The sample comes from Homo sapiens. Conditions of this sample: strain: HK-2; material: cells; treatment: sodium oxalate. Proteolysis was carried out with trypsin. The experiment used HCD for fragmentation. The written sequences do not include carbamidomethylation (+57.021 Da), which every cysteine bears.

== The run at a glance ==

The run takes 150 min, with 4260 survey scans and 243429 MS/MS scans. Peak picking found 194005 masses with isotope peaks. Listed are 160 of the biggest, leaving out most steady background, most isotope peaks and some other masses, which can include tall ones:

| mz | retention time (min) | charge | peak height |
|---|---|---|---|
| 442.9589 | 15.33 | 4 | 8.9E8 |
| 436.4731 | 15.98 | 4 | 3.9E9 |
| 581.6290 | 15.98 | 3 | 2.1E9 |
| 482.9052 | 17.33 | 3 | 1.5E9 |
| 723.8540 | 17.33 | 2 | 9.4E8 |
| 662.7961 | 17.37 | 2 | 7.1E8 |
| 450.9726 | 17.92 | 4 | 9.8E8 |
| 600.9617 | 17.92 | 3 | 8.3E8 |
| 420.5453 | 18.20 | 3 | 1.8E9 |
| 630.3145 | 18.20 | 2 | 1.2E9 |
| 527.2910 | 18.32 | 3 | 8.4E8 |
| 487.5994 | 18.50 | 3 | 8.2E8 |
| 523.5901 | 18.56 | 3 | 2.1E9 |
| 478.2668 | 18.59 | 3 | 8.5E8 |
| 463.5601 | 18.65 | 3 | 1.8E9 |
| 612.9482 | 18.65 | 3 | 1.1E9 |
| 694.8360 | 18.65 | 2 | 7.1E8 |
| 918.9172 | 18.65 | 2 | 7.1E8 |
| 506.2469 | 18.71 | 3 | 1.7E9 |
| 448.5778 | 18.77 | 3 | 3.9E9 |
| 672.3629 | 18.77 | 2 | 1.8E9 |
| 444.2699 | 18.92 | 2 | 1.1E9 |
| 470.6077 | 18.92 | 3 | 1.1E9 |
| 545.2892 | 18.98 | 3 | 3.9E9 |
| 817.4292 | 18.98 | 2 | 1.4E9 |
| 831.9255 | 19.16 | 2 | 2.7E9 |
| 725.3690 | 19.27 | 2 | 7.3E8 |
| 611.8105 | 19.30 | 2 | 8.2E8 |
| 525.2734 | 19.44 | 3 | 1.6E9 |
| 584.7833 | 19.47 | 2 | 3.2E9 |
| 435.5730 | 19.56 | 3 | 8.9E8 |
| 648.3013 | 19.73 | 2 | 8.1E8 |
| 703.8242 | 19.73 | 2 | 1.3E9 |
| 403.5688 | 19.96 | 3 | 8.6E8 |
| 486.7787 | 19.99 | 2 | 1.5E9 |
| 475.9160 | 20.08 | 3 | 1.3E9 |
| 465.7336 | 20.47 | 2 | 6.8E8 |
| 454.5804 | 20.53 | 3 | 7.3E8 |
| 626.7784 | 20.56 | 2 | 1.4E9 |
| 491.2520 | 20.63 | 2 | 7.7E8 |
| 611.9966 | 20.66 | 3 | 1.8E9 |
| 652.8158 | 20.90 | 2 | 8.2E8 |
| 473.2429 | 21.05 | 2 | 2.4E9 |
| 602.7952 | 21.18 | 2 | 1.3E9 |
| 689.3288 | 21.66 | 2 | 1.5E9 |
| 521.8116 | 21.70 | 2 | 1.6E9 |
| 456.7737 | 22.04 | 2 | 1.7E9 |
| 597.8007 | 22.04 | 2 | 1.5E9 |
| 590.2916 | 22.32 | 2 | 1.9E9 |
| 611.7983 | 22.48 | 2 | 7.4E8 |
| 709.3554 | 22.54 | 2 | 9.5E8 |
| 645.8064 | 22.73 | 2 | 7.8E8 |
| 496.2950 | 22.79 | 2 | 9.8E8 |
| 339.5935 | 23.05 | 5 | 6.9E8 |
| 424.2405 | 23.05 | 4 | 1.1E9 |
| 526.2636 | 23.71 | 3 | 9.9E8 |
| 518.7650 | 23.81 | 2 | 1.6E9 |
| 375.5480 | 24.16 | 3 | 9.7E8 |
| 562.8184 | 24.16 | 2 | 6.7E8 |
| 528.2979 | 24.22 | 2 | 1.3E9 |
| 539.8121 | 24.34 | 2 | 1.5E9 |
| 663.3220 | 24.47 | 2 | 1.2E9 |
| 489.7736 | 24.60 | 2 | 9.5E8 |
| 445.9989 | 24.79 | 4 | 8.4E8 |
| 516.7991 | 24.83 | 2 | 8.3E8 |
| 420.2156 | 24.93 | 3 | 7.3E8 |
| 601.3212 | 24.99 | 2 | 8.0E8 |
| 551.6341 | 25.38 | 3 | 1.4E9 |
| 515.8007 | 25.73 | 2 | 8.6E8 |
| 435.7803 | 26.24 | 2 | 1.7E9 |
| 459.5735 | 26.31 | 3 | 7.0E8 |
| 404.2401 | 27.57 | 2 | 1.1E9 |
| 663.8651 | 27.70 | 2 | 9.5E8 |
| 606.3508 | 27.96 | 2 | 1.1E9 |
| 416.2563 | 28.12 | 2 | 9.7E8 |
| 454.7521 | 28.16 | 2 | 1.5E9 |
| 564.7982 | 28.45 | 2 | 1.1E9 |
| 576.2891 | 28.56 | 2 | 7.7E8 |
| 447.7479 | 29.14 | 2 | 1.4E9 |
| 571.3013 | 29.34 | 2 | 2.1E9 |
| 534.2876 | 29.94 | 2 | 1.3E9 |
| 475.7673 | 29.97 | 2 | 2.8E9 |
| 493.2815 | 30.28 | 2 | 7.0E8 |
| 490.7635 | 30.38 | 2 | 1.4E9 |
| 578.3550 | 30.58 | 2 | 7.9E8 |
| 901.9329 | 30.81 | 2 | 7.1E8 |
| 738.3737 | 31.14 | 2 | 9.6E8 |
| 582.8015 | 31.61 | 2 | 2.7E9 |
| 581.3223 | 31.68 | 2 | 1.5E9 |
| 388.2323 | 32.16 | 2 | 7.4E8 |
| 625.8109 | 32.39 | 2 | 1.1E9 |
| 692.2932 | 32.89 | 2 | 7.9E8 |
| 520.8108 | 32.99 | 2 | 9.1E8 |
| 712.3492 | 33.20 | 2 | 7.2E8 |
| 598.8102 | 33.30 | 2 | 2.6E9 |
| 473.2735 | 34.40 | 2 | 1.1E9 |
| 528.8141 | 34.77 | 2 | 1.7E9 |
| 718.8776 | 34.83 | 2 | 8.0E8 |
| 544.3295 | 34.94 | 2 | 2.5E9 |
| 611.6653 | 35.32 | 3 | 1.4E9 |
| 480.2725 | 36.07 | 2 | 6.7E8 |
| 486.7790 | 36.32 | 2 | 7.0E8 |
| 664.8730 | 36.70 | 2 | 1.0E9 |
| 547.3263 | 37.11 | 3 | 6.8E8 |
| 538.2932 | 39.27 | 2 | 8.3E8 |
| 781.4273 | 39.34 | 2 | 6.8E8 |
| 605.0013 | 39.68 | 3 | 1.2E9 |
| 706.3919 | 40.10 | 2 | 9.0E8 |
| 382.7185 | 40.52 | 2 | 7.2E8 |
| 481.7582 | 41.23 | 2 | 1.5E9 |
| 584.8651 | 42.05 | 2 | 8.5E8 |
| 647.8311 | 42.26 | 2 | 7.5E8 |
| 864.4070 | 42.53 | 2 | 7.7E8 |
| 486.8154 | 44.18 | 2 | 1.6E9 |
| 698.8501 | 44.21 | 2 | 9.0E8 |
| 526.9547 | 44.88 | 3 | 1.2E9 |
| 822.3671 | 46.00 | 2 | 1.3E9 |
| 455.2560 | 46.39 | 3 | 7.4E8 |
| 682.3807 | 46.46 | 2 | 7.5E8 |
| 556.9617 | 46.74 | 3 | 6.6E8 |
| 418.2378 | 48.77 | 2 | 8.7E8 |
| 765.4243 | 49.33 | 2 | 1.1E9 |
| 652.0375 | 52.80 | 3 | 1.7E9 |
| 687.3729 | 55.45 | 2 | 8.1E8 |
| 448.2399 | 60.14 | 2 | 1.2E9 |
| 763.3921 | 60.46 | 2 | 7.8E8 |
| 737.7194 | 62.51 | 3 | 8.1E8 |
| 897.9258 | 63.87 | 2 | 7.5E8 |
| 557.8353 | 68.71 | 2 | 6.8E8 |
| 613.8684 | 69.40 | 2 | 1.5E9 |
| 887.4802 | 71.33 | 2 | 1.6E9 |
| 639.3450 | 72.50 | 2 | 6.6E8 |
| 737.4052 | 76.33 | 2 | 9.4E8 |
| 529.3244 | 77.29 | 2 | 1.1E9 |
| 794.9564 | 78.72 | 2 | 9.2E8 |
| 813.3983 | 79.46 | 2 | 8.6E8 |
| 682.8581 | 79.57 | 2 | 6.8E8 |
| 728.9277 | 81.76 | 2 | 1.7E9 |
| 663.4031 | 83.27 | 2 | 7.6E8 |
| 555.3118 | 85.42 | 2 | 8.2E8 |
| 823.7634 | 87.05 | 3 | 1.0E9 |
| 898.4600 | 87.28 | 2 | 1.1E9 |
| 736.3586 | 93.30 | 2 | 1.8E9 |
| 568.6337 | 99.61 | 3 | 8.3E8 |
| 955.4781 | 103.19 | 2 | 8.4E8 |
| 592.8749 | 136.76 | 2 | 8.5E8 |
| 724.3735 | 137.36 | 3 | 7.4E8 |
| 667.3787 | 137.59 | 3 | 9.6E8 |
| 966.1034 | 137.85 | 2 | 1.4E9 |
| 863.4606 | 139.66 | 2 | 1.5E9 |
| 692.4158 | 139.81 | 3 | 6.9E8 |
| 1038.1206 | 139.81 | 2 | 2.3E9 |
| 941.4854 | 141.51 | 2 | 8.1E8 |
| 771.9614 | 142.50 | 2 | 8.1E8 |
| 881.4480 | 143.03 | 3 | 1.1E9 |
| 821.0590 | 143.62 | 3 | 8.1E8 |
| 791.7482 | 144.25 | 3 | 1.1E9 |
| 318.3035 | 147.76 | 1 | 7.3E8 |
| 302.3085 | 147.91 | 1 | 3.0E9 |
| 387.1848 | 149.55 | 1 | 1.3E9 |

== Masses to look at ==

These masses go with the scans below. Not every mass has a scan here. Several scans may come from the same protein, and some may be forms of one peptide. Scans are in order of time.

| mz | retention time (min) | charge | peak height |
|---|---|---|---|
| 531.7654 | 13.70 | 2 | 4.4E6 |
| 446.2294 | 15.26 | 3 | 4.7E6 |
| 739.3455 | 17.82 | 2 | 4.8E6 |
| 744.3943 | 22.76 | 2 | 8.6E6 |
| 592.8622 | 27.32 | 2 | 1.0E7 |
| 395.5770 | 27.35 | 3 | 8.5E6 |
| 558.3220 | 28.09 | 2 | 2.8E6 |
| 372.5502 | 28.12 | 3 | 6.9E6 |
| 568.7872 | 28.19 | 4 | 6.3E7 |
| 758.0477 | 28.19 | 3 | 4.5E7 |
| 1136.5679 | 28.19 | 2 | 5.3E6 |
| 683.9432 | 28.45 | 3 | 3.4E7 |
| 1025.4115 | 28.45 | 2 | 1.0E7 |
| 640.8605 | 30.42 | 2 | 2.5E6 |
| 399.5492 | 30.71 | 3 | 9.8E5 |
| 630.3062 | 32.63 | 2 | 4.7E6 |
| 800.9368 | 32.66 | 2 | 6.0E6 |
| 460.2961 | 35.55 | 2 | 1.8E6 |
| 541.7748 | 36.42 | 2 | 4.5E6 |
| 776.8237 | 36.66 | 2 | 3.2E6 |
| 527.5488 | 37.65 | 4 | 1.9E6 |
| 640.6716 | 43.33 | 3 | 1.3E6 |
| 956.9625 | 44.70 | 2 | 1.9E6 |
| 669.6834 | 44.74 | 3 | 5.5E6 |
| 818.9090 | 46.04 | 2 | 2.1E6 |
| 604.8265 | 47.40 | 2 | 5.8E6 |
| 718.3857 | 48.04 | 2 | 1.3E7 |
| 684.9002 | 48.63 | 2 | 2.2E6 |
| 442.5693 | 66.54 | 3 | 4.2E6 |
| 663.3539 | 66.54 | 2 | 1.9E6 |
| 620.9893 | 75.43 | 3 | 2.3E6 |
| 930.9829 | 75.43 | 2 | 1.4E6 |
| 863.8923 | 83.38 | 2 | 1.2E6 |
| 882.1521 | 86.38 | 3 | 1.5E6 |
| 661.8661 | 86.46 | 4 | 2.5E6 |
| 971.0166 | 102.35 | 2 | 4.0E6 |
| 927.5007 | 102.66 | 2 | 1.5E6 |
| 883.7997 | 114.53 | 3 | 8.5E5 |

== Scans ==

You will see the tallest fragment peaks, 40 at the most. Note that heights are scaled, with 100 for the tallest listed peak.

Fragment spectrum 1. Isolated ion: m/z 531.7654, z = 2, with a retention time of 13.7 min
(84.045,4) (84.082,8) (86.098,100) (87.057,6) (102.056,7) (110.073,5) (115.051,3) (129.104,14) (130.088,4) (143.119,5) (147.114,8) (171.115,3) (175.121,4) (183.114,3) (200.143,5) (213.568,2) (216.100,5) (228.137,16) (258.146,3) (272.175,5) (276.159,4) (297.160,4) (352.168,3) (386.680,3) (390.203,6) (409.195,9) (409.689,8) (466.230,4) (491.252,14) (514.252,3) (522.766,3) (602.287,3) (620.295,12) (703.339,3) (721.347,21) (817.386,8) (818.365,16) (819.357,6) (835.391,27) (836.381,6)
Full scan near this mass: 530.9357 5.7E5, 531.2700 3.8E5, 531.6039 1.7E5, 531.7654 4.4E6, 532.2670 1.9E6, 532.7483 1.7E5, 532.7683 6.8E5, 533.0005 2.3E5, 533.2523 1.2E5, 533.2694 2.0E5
Best match: GGLNTETNEK - 99%
Source protein: RNA-binding motif protein, X chromosome (RBMX, P38159) (or a close relative)
Peak identities: 147.114 (y1) | 276.159 (y2) | 390.203 (y3) | 491.252 (y4) | 620.295 (y5) | 721.347 (y6) | 835.391 (y7) | 115.051 (b2) | 228.137 (b3) | 129.104 (y1-H2O) | 130.088 (y1-NH3) | 258.146 (y2-H2O) | 602.287 (y5-H2O) | 703.339 (y6-H2O) | 352.168 (y6-H2O++) | 817.386 (y7-H2O) | 818.365 (y7-NH3) | 409.195 (y7-H2O++) | 409.689 (y7-NH3++) | 466.230 (y8-NH3++) | 87.057 (a2) | 200.143 (a3) | 143.119 (GL-CO internal) | 171.115 (GL internal) | 216.100 (NT internal) | 84.045 (imm E-H2O) | 84.082 (imm K-NH3) | 86.098 (imm L/I) | 102.056 (imm E)

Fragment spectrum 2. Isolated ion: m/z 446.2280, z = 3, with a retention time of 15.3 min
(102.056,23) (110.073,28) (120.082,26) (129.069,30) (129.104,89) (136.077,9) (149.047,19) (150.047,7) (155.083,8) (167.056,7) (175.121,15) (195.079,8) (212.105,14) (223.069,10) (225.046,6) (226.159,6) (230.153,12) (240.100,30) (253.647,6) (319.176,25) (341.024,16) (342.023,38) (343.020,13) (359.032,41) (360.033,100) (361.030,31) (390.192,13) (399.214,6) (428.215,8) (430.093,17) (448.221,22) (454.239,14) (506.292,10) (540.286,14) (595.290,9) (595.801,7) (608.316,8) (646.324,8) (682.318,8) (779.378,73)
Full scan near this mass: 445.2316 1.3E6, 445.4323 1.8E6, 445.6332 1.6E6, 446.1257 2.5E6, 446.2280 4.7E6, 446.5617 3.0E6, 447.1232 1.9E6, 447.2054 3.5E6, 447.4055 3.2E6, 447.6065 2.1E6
Best match: EQATKPSFESGR - 99%
Source protein: RNA-binding motif protein, X chromosome (RBMX, P38159)
Peak identities: 175.121 (y1) | 319.176 (y3) | 448.221 (y4) | 595.290 (y5) | 682.318 (y6) | 779.378 (y7) | 390.192 (y7++) | 454.239 (y8++) | 540.286 (y10++) | 595.801 (y11-NH3++) | 240.100 (b2-H2O) | 102.056 (a1) | 120.082 (imm F)

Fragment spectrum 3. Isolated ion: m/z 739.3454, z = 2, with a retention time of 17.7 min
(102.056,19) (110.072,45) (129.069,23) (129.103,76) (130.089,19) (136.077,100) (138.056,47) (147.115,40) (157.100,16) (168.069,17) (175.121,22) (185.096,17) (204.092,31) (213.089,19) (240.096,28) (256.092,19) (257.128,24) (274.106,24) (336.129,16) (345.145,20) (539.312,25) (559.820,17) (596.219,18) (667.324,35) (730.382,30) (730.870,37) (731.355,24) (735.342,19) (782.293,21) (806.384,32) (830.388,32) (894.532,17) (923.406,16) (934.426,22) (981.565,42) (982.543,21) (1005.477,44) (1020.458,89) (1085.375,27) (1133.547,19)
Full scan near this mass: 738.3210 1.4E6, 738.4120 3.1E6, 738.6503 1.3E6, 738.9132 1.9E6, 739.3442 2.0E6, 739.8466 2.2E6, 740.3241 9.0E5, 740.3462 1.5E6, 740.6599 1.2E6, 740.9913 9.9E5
Best match: GTDAQAQAEDMNVK - 99%
Source protein: Mitotic deacetylase-associated SANT domain protein (MIDEAS, Q6PJG2)
Peak identities: 147.115 (y1) | 735.342 (y6) | 806.384 (y7) | 934.426 (y8) | 1005.477 (y9) | 1133.547 (y10) | 274.106 (b3) | 345.145 (b4) | 129.103 (y1-H2O) | 130.089 (y1-NH3) | 256.092 (b3-H2O) | 102.056 (imm E)

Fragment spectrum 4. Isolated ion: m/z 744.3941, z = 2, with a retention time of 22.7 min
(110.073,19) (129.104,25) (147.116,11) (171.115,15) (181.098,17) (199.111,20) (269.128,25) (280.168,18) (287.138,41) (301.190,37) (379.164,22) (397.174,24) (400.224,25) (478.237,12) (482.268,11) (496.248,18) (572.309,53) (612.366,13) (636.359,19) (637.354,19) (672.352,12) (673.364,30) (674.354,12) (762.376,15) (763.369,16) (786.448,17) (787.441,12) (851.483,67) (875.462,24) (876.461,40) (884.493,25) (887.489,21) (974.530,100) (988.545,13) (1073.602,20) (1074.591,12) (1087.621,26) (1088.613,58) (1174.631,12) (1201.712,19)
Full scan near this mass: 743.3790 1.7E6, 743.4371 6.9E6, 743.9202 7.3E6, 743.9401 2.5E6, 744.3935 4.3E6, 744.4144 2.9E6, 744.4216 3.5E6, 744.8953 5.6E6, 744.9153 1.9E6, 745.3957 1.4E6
Best match: ESPTVSTLTPSSPGK - 99%
Source protein: Pyrroline-5-carboxylate reductase 2 (PYCR2, Q96C36)
Peak identities: 147.116 (y1) | 301.190 (y3) | 572.309 (y6) | 673.364 (y7) | 786.448 (y8) | 887.489 (y9) | 974.530 (y10) | 1073.602 (y11) | 1174.631 (y12) | 636.359 (y13++) | 129.104 (y1-H2O) | 397.174 (b4-H2O) | 496.248 (b5-H2O)

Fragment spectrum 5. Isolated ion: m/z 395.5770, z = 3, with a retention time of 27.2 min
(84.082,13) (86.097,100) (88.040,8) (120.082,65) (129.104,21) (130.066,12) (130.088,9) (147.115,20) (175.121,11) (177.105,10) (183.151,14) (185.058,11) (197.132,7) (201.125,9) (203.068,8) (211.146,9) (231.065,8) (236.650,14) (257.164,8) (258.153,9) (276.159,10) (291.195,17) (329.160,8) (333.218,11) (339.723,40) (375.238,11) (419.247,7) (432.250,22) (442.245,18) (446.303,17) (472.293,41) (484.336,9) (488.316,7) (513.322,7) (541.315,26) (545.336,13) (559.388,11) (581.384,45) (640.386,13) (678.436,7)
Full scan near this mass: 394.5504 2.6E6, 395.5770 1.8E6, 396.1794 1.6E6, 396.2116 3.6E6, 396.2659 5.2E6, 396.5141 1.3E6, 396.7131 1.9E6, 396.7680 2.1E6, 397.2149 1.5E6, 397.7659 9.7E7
Best match: GRDIVVLGVEK - 99%
Source protein: Proteasome subunit alpha type-7 (PSMA7, O14818)
Peak identities: 147.115 (y1) | 276.159 (y2) | 432.250 (y4) | 545.336 (y5) | 329.160 (b3) | 442.245 (b4) | 541.315 (b5) | 640.386 (b6) | 129.104 (y1-H2O) | 130.088 (y1-NH3) | 513.322 (a5) | 84.082 (imm K-NH3) | 86.097 (imm L/I) | 88.040 (imm D)

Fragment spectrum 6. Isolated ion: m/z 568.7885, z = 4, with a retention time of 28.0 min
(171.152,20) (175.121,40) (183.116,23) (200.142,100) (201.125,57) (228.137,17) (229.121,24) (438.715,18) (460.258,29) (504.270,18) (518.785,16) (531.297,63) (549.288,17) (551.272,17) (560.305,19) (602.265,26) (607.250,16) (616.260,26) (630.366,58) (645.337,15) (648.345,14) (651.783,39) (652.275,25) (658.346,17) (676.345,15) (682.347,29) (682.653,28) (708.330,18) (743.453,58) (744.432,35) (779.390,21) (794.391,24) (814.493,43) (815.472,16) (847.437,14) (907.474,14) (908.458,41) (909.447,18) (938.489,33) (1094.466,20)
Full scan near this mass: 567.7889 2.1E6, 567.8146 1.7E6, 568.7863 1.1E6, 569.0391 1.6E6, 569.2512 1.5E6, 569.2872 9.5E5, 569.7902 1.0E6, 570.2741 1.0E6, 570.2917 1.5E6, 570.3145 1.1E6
Best match: NIDDGTSDRPYSHALVAGIDR - 90%
Source protein: Large ribosomal subunit protein eL27 (RPL27, P61353)
Peak identities: 175.121 (y1) | 460.258 (y4) | 531.297 (y5) | 630.366 (y6) | 743.453 (y7) | 814.493 (y8) | 228.137 (b2) | 616.260 (b6) | 200.142 (a2) | 201.125 (ID-CO internal) | 229.121 (ID internal)

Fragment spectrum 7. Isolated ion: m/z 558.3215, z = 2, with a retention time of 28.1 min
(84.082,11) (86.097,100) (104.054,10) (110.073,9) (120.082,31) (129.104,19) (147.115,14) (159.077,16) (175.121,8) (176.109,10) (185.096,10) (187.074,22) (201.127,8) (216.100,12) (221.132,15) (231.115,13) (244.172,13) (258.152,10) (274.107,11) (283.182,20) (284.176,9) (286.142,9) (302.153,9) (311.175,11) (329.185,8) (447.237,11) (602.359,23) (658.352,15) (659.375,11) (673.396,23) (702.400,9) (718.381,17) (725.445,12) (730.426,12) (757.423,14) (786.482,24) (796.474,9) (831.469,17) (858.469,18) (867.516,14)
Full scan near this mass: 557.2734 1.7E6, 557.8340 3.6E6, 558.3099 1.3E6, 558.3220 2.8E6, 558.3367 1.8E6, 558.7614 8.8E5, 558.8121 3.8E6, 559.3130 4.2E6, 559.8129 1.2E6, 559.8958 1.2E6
Best match: FTAAGILSAHK - 99%
Source protein: Pyrroline-5-carboxylate reductase 2 (PYCR2, Q96C36)
Peak identities: 147.115 (y1) | 284.176 (y2) | 725.445 (y7) | 796.474 (y8) | 867.516 (y9) | 129.104 (y1-H2O) | 231.115 (b2-H2O) | 302.153 (b3-H2O) | 221.132 (a2) | 84.082 (imm K-NH3) | 86.097 (imm L/I) | 110.073 (imm H) | 120.082 (imm F)

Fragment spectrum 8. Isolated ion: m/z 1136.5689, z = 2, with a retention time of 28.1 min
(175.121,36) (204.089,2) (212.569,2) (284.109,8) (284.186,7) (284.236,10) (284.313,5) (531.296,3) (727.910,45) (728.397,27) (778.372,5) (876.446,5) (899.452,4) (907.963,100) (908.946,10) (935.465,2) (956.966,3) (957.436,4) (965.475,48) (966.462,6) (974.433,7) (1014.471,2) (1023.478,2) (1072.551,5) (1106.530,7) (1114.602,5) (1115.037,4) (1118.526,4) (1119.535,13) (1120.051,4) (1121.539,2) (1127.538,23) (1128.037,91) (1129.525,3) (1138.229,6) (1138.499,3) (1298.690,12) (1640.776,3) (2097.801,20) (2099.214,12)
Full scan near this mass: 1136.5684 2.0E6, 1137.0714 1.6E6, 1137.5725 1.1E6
Best match: NIDDGTSDRPYSHALVAGIDR - 90%
Source protein: Large ribosomal subunit protein eL27 (RPL27, P61353)
Peak identities: 175.121 (y1) | 531.296 (y5) | 1298.690 (y12) | 727.910 (y13++) | 907.963 (y17++) | 965.475 (y18++) | 974.433 (b9) | 935.465 (b18++) | 899.452 (y17-NH3++) | 956.966 (y18-NH3++) | 1014.471 (y19-NH3++) | 1127.538 (precursor-H2O++) | 1128.037 (precursor-NH3++)

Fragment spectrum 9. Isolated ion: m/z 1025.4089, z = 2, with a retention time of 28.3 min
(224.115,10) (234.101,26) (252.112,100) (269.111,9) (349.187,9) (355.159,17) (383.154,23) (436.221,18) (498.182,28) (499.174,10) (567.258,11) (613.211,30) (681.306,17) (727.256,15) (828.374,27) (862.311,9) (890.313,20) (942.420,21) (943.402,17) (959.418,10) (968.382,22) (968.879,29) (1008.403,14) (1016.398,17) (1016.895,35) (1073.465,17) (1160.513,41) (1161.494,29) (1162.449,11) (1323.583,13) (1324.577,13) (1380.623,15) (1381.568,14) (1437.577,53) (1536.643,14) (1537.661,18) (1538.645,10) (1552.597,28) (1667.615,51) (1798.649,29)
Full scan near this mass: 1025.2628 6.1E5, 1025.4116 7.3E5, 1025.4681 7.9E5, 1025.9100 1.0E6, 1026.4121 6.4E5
Best match: GGHMDDGGYSMNFNMSSSR - 99%
Source protein: RNA-binding motif protein, X chromosome (RBMX, P38159) (or a close relative)
Peak identities: 349.187 (y3) | 436.221 (y4) | 567.258 (y5) | 681.306 (y6) | 828.374 (y7) | 942.420 (y8) | 1073.465 (y9) | 968.382 (y17++) | 252.112 (b3) | 383.154 (b4) | 498.182 (b5) | 613.211 (b6) | 727.256 (b8) | 890.313 (b9) | 234.101 (b3-H2O) | 224.115 (a3) | 355.159 (a4) | 1016.398 (precursor-H2O++) | 1016.895 (precursor-NH3++) | 269.111 (HM internal) | 968.879 (y17++ isotope)

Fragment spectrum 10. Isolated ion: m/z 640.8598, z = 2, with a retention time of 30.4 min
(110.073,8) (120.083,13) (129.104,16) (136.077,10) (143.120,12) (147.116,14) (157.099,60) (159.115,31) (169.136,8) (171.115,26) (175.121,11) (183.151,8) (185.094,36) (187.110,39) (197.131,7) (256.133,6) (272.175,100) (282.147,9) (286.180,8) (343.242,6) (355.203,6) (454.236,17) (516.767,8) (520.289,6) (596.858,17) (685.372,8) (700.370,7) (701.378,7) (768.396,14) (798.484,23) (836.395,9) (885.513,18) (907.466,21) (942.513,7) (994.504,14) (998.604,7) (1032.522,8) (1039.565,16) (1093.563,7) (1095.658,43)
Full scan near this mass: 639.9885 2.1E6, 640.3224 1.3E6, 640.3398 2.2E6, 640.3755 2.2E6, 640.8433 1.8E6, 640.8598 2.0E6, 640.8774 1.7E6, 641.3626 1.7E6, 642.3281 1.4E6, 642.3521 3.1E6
Best match: AVAPSAVNLADPR - 99%
Source protein: Serine/arginine repetitive matrix protein 2 (SRRM2, Q9UQ35)
Peak identities: 175.121 (y1) | 272.175 (y2) | 685.372 (y6) | 942.513 (y9) | 1039.565 (y10) | 520.289 (y10++) | 171.115 (b2) | 143.120 (a2) | 256.133 (APS internal) | 355.203 (VAPS internal)

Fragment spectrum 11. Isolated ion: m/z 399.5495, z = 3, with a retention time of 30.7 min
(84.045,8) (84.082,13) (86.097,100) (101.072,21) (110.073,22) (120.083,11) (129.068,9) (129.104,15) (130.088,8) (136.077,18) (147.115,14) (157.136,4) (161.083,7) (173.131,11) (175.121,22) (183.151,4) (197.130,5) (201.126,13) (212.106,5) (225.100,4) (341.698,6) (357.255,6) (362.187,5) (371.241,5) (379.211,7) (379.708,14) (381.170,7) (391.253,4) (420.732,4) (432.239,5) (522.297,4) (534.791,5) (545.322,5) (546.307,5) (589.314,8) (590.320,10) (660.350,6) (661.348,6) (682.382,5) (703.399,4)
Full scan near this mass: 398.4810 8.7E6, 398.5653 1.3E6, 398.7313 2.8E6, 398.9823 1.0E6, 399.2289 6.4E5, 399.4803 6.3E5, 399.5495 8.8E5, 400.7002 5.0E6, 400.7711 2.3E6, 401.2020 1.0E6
Best match: GADLSAHLWAR - 99%
Source protein: Isoform 2 of 5'-nucleotidase domain-containing protein 2 (NT5DC2, Q9H857-2)
Peak identities: 175.121 (y1) | 432.239 (y3) | 545.322 (y4) | 682.382 (y5) | 341.698 (y5++) | 420.732 (y7++) | 534.791 (y9++) | 129.068 (b2) | 101.072 (a2) | 173.131 (LS-CO internal) | 201.126 (LS internal) | 86.097 (imm L/I) | 110.073 (imm H)

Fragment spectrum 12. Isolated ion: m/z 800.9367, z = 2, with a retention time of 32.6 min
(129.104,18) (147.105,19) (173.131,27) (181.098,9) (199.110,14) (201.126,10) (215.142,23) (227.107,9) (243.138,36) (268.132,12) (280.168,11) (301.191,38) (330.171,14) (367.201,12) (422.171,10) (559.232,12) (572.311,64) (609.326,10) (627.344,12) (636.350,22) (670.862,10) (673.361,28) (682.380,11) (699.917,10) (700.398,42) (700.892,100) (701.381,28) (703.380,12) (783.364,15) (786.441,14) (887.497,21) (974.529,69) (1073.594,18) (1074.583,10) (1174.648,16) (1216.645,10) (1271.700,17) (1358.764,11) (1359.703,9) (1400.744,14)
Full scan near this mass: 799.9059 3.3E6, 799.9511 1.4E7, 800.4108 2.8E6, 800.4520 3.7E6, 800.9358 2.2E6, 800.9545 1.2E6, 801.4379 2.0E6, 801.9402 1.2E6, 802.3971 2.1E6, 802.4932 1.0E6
Relative to scan 4, this peptide measures about 113.09 Da heavier. Recurring here: scan 4's y6, y7, y8, y9, y10, y11, y12 and y13++.
Best match: LESPTVSTLTPSSPGK - 99%
Source protein: Pyrroline-5-carboxylate reductase 2 (PYCR2, Q96C36)
Peak identities: 301.191 (y3) | 572.311 (y6) | 673.361 (y7) | 786.441 (y8) | 887.497 (y9) | 974.529 (y10) | 1073.594 (y11) | 1174.648 (y12) | 1271.700 (y13) | 636.350 (y13++) | 243.138 (b2) | 330.171 (b3) | 627.344 (b6) | 129.104 (y1-H2O) | 670.862 (y14-H2O++) | 215.142 (a2) | 173.131 (TV-CO internal) | 181.098 (PT-H2O internal) | 199.110 (PT internal) | 201.126 (TV internal)

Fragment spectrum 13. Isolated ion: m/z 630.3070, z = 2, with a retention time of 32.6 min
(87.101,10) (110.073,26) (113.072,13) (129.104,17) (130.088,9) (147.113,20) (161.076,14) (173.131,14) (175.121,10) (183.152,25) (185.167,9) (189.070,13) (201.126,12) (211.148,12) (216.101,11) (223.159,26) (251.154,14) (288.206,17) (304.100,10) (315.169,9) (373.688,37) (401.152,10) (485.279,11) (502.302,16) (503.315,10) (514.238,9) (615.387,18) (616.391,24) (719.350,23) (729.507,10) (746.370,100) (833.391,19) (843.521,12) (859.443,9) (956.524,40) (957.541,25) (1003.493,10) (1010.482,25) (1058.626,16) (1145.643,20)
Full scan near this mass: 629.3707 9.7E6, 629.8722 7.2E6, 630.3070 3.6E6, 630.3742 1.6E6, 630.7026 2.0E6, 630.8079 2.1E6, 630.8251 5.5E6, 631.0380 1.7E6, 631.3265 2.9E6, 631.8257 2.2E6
Best match: GMDPLPQMSQR - 99%
Source protein: Zinc finger RNA-binding protein (ZFR, Q96KR1)
Peak identities: 175.121 (y1) | 746.370 (y6) | 373.688 (y6++) | 859.443 (y7) | 189.070 (b2) | 304.100 (b3) | 401.152 (b4) | 514.238 (b5) | 161.076 (a2)

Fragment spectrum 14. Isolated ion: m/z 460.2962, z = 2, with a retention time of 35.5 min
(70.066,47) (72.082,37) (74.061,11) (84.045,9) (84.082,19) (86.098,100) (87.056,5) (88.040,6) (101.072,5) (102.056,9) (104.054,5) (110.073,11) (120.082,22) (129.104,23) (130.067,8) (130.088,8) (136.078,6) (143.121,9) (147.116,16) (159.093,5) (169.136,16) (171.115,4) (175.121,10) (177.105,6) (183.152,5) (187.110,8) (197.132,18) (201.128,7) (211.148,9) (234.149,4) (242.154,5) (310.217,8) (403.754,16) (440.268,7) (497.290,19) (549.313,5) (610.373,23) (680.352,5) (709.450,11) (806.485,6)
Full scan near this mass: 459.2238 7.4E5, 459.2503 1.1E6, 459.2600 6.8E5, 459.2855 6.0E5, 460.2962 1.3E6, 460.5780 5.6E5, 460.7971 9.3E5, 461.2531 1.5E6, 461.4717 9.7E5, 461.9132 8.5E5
Best match: IPVLGPAPR - 99%
Source protein: Nucleolar protein 10 (NOL10, Q9BSC4)
Peak identities: 175.121 (y1) | 440.268 (y4) | 497.290 (y5) | 610.373 (y6) | 709.450 (y7) | 403.754 (y8++) | 211.148 (b2) | 310.217 (b3) | 183.152 (a2) | 143.121 (LG-CO internal) | 169.136 (PV-CO internal) | 171.115 (LG internal) | 197.132 (PV internal) | 70.066 (imm P) | 72.082 (imm V) | 86.098 (imm L/I)

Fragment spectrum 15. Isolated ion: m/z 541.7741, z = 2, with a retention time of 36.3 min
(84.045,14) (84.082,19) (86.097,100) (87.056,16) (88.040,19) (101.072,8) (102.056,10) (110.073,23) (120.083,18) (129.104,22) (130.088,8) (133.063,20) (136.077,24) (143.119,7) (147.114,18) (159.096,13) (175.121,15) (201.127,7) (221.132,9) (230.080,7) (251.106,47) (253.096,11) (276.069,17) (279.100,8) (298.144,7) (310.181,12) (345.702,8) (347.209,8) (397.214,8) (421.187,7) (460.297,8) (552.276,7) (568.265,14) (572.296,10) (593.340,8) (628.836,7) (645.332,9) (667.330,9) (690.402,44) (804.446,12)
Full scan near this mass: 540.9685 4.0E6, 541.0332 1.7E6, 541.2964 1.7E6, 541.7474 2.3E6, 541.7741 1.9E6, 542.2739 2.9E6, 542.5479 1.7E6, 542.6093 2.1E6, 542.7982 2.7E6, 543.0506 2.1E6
Best match: DYNPSFAIR - 98%
Source protein: Isoform 2 of 5'-nucleotidase domain-containing protein 2 (NT5DC2, Q9H857-2) (or a close relative)
Peak identities: 175.121 (y1) | 593.340 (y5) | 690.402 (y6) | 345.702 (y6++) | 804.446 (y7) | 279.100 (b2) | 88.040 (a1) | 251.106 (a2) | 86.097 (imm L/I) | 87.056 (imm N) | 120.083 (imm F) | 136.077 (imm Y)

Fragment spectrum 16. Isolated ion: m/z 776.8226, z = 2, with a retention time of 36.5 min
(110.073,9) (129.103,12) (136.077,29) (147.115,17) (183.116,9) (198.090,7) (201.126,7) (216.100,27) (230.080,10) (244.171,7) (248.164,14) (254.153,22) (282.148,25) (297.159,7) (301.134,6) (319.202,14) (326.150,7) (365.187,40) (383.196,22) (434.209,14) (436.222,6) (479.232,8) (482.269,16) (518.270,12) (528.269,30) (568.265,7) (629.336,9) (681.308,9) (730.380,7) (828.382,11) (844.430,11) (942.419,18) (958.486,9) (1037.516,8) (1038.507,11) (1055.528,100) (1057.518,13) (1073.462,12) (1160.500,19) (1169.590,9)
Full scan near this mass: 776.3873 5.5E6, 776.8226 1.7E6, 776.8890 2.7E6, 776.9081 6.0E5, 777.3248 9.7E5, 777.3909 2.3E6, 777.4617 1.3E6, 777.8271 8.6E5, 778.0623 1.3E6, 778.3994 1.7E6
Against scan 9, the neutral mass is about 497.17 Da lighter. The peaks in common include scan 9's y4, y6, y7, y8 and y9. Moved by the same mass: that scan's b8 to 230.080 (b3 here).
Best match: DGGYSMNFNMSSSR - 99%
Source protein: RNA-binding motif protein, X chromosome (RBMX, P38159) (or a close relative)
Peak identities: 436.222 (y4) | 681.308 (y6) | 828.382 (y7) | 942.419 (y8) | 1073.462 (y9) | 1160.500 (y10) | 230.080 (b3) | 136.077 (imm Y)

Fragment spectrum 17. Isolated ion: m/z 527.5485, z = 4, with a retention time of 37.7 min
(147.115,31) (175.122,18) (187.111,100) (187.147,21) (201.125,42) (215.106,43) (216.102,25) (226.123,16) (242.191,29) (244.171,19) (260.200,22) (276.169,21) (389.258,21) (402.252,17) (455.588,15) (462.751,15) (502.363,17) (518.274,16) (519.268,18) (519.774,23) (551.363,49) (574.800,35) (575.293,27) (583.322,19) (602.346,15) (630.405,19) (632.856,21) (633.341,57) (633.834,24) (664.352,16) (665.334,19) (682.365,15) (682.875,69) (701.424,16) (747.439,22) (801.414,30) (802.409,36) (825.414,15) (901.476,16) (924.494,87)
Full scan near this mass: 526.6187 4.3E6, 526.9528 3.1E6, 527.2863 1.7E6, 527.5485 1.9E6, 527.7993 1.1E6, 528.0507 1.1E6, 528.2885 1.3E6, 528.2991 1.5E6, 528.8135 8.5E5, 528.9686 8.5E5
Best match: LKEDQQTVLKPQFYEIK - 60%; alternatively none of these - 40%
Source protein: Nucleolar protein 10 (NOL10, Q9BSC4), if the peptide is right
Peak identities: 147.115 (y1) | 260.200 (y2) | 924.494 (y7) | 462.751 (y7++) | 518.274 (y8-NH3++) | 825.414 (b7-H2O) | 519.774 (b9-NH3++) | 583.322 (b10-H2O++)

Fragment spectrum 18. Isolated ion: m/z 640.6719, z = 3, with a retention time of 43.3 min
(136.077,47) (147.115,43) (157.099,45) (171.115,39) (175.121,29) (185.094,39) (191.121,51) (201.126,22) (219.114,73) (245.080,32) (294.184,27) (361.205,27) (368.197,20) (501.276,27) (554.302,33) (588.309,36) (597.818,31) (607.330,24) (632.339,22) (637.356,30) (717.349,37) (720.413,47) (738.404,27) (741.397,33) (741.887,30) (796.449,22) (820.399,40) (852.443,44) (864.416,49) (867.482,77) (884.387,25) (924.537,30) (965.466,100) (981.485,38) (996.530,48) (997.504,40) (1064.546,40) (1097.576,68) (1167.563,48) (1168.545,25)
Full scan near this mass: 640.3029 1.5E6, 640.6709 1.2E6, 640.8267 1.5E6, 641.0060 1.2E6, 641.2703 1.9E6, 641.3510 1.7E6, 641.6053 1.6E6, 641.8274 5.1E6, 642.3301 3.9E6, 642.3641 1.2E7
Best match: APAQAPTSGADLSAHLWAR - 30%; alternatively none of these - 70%
Source protein: Isoform 2 of 5'-nucleotidase domain-containing protein 2 (NT5DC2, Q9H857-2), if the peptide is right
Peak identities: 175.121 (y1) | 368.197 (b4) | 1167.563 (b13) | 864.416 (b18-H2O++)

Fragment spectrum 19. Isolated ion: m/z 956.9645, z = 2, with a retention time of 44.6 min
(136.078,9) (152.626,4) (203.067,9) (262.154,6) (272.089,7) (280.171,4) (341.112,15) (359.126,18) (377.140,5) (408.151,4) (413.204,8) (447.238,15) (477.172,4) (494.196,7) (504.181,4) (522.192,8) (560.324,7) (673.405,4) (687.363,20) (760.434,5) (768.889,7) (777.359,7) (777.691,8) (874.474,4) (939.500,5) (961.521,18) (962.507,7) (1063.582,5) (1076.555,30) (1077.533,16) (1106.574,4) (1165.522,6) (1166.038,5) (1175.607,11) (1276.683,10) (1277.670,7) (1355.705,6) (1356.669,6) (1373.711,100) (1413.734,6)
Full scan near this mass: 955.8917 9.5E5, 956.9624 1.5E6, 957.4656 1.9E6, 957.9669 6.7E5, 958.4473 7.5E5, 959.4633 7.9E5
Best match: DSSSYPTVDSNSLLGQSR - 99%
Source protein: Serine/arginine repetitive matrix protein 2 (SRRM2, Q9UQ35)
Peak identities: 262.154 (y2) | 447.238 (y4) | 560.324 (y5) | 673.405 (y6) | 760.434 (y7) | 874.474 (y8) | 961.521 (y9) | 1076.555 (y10) | 1175.607 (y11) | 1276.683 (y12) | 1373.711 (y13) | 687.363 (y13++) | 768.889 (y14++) | 203.067 (b2) | 377.140 (b4) | 1355.705 (y13-H2O) | 1356.669 (y13-NH3) | 272.089 (b3-H2O) | 359.126 (b4-H2O) | 522.192 (b5-H2O) | 413.204 (PTVD internal) | 136.078 (imm Y)

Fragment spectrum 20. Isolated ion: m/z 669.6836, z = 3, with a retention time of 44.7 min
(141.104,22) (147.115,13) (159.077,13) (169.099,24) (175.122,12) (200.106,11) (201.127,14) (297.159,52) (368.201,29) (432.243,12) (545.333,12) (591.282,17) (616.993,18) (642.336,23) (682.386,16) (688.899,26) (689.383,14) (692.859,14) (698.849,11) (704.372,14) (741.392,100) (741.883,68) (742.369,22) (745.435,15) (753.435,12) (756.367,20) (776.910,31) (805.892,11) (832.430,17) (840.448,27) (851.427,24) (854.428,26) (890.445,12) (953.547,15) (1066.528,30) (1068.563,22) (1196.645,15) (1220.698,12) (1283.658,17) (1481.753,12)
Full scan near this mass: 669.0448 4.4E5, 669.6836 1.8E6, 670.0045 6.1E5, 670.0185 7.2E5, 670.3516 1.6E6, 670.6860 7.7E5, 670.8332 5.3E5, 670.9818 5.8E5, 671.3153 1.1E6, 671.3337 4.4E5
Compared with scan 11, the neutral mass is about 810.40 Da heavier. Recurring here: scan 11's y1, y3, y4 and y5.
Best match: SAPAQAPTSGADLSAHLWAR - 99%
Source protein: Isoform 2 of 5'-nucleotidase domain-containing protein 2 (NT5DC2, Q9H857-2)
Peak identities: 175.122 (y1) | 432.243 (y3) | 545.333 (y4) | 682.386 (y5) | 753.435 (y6) | 840.448 (y7) | 953.547 (y8) | 1068.563 (y9) | 1196.645 (y11) | 1283.658 (y12) | 642.336 (y12++) | 692.859 (y13++) | 1481.753 (y14) | 741.392 (y14++) | 776.910 (y15++) | 616.993 (y18+++) | 159.077 (b2) | 832.430 (y16-NH3++) | 297.159 (PAQ internal)

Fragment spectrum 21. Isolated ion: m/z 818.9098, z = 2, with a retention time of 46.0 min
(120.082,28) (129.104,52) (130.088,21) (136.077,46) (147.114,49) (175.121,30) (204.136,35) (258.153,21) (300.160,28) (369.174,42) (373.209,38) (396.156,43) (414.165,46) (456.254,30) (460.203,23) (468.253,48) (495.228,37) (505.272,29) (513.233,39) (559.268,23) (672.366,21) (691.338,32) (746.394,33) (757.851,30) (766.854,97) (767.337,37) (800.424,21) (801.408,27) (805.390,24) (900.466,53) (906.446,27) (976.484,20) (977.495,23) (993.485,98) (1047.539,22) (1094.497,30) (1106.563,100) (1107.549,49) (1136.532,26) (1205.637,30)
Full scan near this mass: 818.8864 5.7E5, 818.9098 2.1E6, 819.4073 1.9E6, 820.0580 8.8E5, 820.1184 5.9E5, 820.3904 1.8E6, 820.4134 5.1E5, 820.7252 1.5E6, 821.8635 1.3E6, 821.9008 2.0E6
Best match: ESGGTVLSTNWSDVGK - 90%
Source protein: Protein SGT1 homolog (SUGT1, Q9Y2Z0)
Peak identities: 147.114 (y1) | 204.136 (y2) | 505.272 (y5) | 691.338 (y6) | 805.390 (y7) | 906.446 (y8) | 993.485 (y9) | 1106.563 (y10) | 1205.637 (y11) | 129.104 (y1-H2O) | 130.088 (y1-NH3) | 414.165 (b5-H2O) | 513.233 (b6-H2O)

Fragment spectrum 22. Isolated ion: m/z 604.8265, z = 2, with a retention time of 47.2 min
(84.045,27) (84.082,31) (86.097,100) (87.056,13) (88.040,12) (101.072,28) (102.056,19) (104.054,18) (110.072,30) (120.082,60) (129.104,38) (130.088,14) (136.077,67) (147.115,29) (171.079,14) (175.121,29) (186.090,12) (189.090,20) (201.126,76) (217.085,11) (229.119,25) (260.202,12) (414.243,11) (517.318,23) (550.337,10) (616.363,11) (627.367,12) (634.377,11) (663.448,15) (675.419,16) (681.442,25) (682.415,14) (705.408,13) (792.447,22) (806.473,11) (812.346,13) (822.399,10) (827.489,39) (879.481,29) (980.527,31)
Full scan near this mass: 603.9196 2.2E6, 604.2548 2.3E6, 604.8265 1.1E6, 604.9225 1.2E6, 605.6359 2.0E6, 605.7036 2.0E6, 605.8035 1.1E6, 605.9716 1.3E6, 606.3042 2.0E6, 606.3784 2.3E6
Best match: DITSSAQFALR - 99%
Source protein: Zinc finger RNA-binding protein (ZFR, Q96KR1)
Peak identities: 175.121 (y1) | 634.377 (y5) | 705.408 (y6) | 792.447 (y7) | 879.481 (y8) | 980.527 (y9) | 229.119 (b2) | 88.040 (a1) | 201.126 (a2) | 171.079 (TS-H2O internal) | 189.090 (TS internal) | 84.045 (imm Q-NH3) | 86.097 (imm L/I) | 101.072 (imm Q) | 120.082 (imm F)

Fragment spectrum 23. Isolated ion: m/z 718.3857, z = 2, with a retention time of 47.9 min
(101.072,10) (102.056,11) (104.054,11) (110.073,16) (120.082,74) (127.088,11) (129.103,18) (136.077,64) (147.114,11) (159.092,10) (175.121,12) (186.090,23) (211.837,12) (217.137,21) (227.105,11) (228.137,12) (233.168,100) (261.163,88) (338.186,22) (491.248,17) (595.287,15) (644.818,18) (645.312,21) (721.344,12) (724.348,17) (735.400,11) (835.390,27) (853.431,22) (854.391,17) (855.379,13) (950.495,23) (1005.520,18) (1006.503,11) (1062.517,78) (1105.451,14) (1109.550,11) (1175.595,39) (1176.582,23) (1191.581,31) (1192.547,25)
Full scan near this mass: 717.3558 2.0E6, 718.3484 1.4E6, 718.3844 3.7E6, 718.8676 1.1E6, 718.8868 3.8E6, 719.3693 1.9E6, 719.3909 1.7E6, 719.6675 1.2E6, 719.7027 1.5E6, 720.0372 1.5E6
Against scan 1, the neutral mass is about 373.24 Da heavier. Shared peaks include that scan's y1, y4, y6 and y7.
Best match: LFIGGLNTETNEK - 99%
Source protein: RNA-binding motif protein, X chromosome (RBMX, P38159) (or a close relative)
Peak identities: 147.114 (y1) | 491.248 (y4) | 721.344 (y6) | 835.390 (y7) | 1062.517 (y10) | 1175.595 (y11) | 261.163 (b2) | 129.103 (y1-H2O) | 233.168 (a2) | 228.137 (LN internal) | 102.056 (imm E) | 120.082 (imm F)

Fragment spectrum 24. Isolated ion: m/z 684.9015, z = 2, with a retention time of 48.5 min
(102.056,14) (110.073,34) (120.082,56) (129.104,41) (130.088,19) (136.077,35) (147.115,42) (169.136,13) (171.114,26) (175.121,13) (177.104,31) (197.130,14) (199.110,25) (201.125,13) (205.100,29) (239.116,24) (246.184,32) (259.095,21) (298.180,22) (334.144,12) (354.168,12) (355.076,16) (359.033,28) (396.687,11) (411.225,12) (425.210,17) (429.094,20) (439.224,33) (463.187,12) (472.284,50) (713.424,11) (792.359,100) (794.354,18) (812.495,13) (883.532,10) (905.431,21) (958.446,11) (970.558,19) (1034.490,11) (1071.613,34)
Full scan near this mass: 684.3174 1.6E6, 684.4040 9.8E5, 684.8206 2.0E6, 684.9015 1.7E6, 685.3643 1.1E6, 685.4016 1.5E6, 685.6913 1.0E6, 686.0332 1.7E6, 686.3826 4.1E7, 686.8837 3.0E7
Best match: TPVTSAVQIPEVK - 99%
Source protein: Zinc finger RNA-binding protein (ZFR, Q96KR1)
Peak identities: 147.115 (y1) | 246.184 (y2) | 472.284 (y4) | 713.424 (y6) | 812.495 (y7) | 883.532 (y8) | 970.558 (y9) | 1071.613 (y10) | 199.110 (b2) | 298.180 (b3) | 129.104 (y1-H2O) | 130.088 (y1-NH3) | 171.114 (a2) | 102.056 (imm E)

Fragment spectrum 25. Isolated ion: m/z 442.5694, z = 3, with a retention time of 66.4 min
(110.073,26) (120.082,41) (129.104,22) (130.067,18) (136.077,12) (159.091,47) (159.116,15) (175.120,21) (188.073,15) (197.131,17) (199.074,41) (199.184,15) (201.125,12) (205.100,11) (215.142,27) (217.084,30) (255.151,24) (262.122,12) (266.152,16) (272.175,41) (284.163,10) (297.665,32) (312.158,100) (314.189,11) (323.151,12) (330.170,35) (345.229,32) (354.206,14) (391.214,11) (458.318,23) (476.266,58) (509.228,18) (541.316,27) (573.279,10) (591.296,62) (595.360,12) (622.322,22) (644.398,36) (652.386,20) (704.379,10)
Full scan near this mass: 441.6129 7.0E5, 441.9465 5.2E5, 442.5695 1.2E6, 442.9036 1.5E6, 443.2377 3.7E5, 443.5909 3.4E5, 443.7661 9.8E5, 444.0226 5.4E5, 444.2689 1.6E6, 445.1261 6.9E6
Best match: GQHWLLDGFPR - 99%
Source protein: Adenylate kinase 4, mitochondrial (AK4, P27144)
Peak identities: 175.120 (y1) | 272.175 (y2) | 476.266 (y4) | 591.296 (y5) | 704.379 (y6) | 323.151 (b3) | 509.228 (b4) | 622.322 (b5) | 255.151 (y2-NH3) | 573.279 (y5-H2O) | 110.073 (imm H) | 120.082 (imm F) | 159.091 (imm W)

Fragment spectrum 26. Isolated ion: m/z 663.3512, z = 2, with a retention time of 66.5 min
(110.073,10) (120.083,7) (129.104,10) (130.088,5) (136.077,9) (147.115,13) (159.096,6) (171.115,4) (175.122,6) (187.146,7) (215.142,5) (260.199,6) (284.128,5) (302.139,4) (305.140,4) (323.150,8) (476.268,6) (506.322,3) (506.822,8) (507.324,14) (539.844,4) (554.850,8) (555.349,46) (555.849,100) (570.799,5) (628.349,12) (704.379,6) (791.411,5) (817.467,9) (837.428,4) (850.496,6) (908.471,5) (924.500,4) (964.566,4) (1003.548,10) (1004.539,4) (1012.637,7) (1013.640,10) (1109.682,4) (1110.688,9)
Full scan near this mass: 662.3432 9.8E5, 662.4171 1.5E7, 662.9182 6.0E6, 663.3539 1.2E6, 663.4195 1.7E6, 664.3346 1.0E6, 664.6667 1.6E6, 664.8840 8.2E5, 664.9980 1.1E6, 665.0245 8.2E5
The same neutral mass as scan 25, in a different charge state and at about the same time. Recurring here: that scan's b3, y1, y4 and y6.
Best match: GQHWLLDGFPR - 99%
Source protein: Adenylate kinase 4, mitochondrial (AK4, P27144)
Peak identities: 175.122 (y1) | 476.268 (y4) | 704.379 (y6) | 817.467 (y7) | 1003.548 (y8) | 323.150 (b3) | 305.140 (b3-H2O) | 110.073 (imm H) | 120.083 (imm F) | 159.096 (imm W)

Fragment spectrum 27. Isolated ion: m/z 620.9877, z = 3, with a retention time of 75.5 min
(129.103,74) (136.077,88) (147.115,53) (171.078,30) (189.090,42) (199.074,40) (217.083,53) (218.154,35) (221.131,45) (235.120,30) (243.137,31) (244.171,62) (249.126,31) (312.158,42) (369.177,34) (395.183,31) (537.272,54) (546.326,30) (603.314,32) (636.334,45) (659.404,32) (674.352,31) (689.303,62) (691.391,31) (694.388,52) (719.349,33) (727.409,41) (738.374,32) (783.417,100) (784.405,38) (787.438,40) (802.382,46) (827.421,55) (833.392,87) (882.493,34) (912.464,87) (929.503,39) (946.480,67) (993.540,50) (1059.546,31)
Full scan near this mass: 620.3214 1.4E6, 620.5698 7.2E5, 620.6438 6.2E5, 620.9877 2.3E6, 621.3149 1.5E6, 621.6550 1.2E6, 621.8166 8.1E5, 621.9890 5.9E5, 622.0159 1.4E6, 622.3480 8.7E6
Best match: CAVSEAAIILNSCVEPK - 90%
Source protein: Zinc finger RNA-binding protein (ZFR, Q96KR1)
Peak identities: 147.115 (y1) | 244.171 (y2) | 719.349 (y6) | 833.392 (y7) | 946.480 (y8) | 689.303 (b7) | 802.382 (b8) | 129.103 (y1-H2O)

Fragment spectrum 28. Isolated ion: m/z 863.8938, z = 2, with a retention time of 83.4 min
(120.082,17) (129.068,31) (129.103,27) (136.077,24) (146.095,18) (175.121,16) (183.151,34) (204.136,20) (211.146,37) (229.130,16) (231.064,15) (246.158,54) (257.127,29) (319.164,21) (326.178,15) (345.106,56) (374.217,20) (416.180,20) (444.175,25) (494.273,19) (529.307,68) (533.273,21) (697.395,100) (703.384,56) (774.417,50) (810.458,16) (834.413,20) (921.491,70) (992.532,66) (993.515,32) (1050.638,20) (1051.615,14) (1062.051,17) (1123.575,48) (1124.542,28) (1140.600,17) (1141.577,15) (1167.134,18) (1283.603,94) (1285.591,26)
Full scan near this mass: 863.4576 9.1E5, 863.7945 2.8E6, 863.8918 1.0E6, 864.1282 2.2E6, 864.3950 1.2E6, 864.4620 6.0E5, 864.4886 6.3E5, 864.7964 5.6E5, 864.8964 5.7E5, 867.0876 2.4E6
Best match: DDNVCMAFAGLTADAR - 99%
Source protein: Proteasome subunit alpha type-7 (PSMA7, O14818)
Peak identities: 175.121 (y1) | 246.158 (y2) | 533.273 (y5) | 703.384 (y7) | 774.417 (y8) | 921.491 (y9) | 992.532 (y10) | 1123.575 (y11) | 1283.603 (y12) | 231.064 (b2) | 345.106 (b3) | 444.175 (b4) | 229.130 (y2-NH3) | 416.180 (a4) | 129.068 (AG internal) | 120.082 (imm F)

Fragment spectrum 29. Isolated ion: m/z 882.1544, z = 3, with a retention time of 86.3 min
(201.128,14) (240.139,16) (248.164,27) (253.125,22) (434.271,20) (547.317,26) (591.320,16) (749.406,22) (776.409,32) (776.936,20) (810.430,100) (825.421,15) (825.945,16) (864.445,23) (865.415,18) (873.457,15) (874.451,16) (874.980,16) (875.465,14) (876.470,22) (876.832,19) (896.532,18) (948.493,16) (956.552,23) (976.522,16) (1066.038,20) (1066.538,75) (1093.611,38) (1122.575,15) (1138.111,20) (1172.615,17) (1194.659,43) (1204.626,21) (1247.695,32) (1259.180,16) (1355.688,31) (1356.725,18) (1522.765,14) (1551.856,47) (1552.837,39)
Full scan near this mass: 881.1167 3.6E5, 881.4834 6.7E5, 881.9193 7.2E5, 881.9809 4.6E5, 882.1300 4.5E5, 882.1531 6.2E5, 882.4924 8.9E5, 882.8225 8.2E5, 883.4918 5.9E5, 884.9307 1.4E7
Best match: KQLDSTIGIHPVCAEVFTTLSVTK - 90%
Source protein: Thioredoxin reductase 1, cytoplasmic (TXNRD1, Q16881)
Peak identities: 248.164 (y2) | 434.271 (y4) | 896.532 (y8) | 1355.688 (y12) | 776.409 (y14++) | 1138.111 (y21++) | 956.552 (b9) | 1093.611 (b10) | 547.317 (b10++) | 825.421 (b15++) | 948.493 (b17++) | 240.139 (b2-NH3) | 876.470 (precursor-NH3+++)

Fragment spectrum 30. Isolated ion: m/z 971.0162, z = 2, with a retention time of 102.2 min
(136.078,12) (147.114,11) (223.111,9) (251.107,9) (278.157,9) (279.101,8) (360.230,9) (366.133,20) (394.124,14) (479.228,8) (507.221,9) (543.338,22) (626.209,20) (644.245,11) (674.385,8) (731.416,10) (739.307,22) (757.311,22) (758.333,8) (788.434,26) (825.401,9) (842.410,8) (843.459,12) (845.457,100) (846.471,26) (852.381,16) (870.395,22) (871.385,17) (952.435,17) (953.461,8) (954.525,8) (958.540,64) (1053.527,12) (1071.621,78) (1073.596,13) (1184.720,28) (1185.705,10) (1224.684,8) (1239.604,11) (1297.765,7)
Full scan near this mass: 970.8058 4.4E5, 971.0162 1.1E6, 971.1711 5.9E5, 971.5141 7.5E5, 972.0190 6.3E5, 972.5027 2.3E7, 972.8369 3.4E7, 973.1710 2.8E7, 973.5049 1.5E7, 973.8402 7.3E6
Best match: SYDYDLIIIGGGSGGLAAAK - 99%
Source protein: Thioredoxin reductase 1, cytoplasmic (TXNRD1, Q16881)
Peak identities: 147.114 (y1) | 360.230 (y4) | 674.385 (y8) | 731.416 (y9) | 788.434 (y10) | 845.457 (y11) | 958.540 (y12) | 1071.621 (y13) | 1184.720 (y14) | 251.107 (b2) | 366.133 (b3) | 757.311 (b6) | 870.395 (b7) | 626.209 (b5-H2O) | 739.307 (b6-H2O) | 852.381 (b7-H2O) | 223.111 (a2) | 279.101 (YD internal) | 136.078 (imm Y)

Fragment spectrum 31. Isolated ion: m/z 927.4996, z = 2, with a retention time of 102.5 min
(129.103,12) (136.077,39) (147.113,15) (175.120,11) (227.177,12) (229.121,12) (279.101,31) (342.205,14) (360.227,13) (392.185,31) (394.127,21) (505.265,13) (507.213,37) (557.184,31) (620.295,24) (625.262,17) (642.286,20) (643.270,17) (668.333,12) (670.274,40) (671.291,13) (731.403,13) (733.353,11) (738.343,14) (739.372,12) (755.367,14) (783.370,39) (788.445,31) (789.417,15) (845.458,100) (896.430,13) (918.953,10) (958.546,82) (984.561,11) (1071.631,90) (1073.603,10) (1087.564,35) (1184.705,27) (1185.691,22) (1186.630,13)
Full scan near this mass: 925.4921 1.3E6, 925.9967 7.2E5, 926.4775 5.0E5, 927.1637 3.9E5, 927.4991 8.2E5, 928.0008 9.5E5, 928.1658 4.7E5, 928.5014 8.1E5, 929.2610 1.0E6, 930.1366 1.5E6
Relative to scan 30, the neutral mass is about 87.03 Da lighter. The peaks in common include that scan's y1, y4, y9, y11, y12, y13 and y14. Shifted by that mass: scan 30's b3 to 279.101 (b2 here), b6 to 670.274 (b5 here), b7 to 783.370 (b6 here).
Best match: YDYDLIIIGGGSGGLAAAK - 99%
Source protein: Thioredoxin reductase 1, cytoplasmic (TXNRD1, Q16881)
Peak identities: 147.113 (y1) | 360.227 (y4) | 731.403 (y9) | 845.458 (y11) | 958.546 (y12) | 1071.631 (y13) | 1184.705 (y14) | 788.445 (y17++) | 279.101 (b2) | 557.184 (b4) | 670.274 (b5) | 783.370 (b6) | 896.430 (b7) | 129.103 (y1-H2O) | 755.367 (a6) | 227.177 (LI internal) | 229.121 (DL internal) | 342.205 (DLI internal) | 392.185 (YDL internal) | 394.127 (DYD internal) | 505.265 (YDLI internal) | 507.213 (DYDL internal) | 136.077 (imm Y)

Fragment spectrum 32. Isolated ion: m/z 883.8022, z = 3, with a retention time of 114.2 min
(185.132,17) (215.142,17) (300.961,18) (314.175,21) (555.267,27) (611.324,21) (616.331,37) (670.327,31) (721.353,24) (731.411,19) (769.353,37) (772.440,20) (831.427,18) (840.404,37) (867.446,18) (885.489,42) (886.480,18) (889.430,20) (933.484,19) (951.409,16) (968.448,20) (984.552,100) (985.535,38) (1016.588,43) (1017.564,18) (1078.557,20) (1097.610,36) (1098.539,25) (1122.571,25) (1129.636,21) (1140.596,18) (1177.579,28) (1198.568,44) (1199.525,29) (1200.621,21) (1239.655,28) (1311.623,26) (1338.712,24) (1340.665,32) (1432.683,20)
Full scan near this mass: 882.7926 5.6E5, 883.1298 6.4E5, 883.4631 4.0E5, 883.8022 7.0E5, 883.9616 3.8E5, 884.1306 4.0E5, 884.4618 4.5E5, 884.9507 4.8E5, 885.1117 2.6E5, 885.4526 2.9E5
Best match: IGTSGGIGLEPGTVVITEQAVDTCFK - 90%
Source protein: Uridine phosphorylase 1 (UPP1, Q16831)
Peak identities: 555.267 (y4) | 769.353 (y6) | 840.404 (y7) | 968.448 (y8) | 1311.623 (y11) | 1140.596 (b13) | 1239.655 (b14) | 1338.712 (b15) | 951.409 (y8-NH3) | 867.446 (b10-H2O) | 1122.571 (b13-H2O)

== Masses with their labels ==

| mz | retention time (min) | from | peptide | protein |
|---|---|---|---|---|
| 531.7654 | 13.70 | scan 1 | GGLNTETNEK | RBMX (or a close relative) |
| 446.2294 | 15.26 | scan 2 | EQATKPSFESGR | RBMX |
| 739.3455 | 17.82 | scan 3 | GTDAQAQAEDMNVK | MIDEAS |
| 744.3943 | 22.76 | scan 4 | ESPTVSTLTPSSPGK | PYCR2 |
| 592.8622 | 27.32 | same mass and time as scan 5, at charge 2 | GRDIVVLGVEK | PSMA7 |
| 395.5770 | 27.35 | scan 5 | GRDIVVLGVEK | PSMA7 |
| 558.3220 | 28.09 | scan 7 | FTAAGILSAHK | PYCR2 |
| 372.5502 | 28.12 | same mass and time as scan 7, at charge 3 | FTAAGILSAHK | PYCR2 |
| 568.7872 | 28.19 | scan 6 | NIDDGTSDRPYSHALVAGIDR | RPL27 |
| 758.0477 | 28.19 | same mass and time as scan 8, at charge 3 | NIDDGTSDRPYSHALVAGIDR | RPL27 |
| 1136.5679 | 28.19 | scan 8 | NIDDGTSDRPYSHALVAGIDR | RPL27 |
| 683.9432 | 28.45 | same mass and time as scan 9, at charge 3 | GGHMDDGGYSMNFNMSSSR | RBMX (or a close relative) |
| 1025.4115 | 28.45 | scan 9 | GGHMDDGGYSMNFNMSSSR | RBMX (or a close relative) |
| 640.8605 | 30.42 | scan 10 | AVAPSAVNLADPR | SRRM2 |
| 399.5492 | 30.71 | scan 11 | GADLSAHLWAR | NT5DC2 |
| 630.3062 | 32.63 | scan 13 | GMDPLPQMSQR | ZFR |
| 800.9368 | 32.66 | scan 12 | LESPTVSTLTPSSPGK | PYCR2 |
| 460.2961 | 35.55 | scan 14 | IPVLGPAPR | NOL10 |
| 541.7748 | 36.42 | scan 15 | DYNPSFAIR | NT5DC2 (or a close relative) |
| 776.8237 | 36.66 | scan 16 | DGGYSMNFNMSSSR | RBMX (or a close relative) |
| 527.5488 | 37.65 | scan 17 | LKEDQQTVLKPQFYEIK (uncertain) | NOL10, if the peptide is right |
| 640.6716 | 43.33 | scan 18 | APAQAPTSGADLSAHLWAR (only a guess) | NT5DC2, if the peptide is right |
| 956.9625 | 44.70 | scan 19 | DSSSYPTVDSNSLLGQSR | SRRM2 |
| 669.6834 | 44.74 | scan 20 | SAPAQAPTSGADLSAHLWAR | NT5DC2 |
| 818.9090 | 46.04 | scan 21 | ESGGTVLSTNWSDVGK | SUGT1 |
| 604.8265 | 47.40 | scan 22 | DITSSAQFALR | ZFR |
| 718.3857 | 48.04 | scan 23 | LFIGGLNTETNEK | RBMX (or a close relative) |
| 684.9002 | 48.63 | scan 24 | TPVTSAVQIPEVK | ZFR |
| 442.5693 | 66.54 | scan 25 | GQHWLLDGFPR | AK4 |
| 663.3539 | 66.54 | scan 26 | GQHWLLDGFPR | AK4 |
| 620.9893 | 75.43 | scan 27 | CAVSEAAIILNSCVEPK | ZFR |
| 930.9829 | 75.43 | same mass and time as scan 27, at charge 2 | CAVSEAAIILNSCVEPK | ZFR |
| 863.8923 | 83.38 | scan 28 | DDNVCMAFAGLTADAR | PSMA7 |
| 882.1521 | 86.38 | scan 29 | KQLDSTIGIHPVCAEVFTTLSVTK | TXNRD1 |
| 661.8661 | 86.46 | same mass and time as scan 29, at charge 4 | KQLDSTIGIHPVCAEVFTTLSVTK | TXNRD1 |
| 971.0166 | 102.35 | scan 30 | SYDYDLIIIGGGSGGLAAAK | TXNRD1 |
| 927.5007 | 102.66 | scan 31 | YDYDLIIIGGGSGGLAAAK | TXNRD1 |
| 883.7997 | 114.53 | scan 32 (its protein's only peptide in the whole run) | IGTSGGIGLEPGTVVITEQAVDTCFK | UPP1 (rests on one peptide) |

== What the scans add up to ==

- Scans 1, 2, 9, 16 and 23: 5 peptides of RNA-binding motif protein, X chromosome (RBMX, P38159). These scans cover residues 10-22, 82-93 and 126-144 of its 391 residues. 4 of the peptides could also come from a close relative.
- Scans 4, 7 and 12: 3 peptides of Pyrroline-5-carboxylate reductase 2 (PYCR2, Q96C36). These scans cover residues 19-29 and 292-307 of its 320 residues.
- Scans 5 and 28: 2 peptides of Proteasome subunit alpha type-7 (PSMA7, O14818). These scans cover residues 37-47 and 66-81 of its 248 residues.
- Scans 10 and 19: 2 peptides of Serine/arginine repetitive matrix protein 2 (SRRM2, Q9UQ35). These scans cover residues 1141-1158 and 2276-2288 of its 2752 residues.
- Scans 11, 15 and 20: 3 peptides of Isoform 2 of 5'-nucleotidase domain-containing protein 2 (NT5DC2, Q9H857-2). These scans cover residues 49-68 and 148-156 of its 557 residues. 1 of the peptides could also come from a close relative. Scan 18 may belong here too.
- Scans 13, 22, 24 and 27: 4 peptides of Zinc finger RNA-binding protein (ZFR, Q96KR1). These scans cover residues 529-541, 844-860, 1009-1019 and 1031-1041 of its 1074 residues.
- Scans 29, 30 and 31: 3 peptides of Thioredoxin reductase 1, cytoplasmic (TXNRD1, Q16881). These scans cover residues 160-179 and 613-636 of its 649 residues.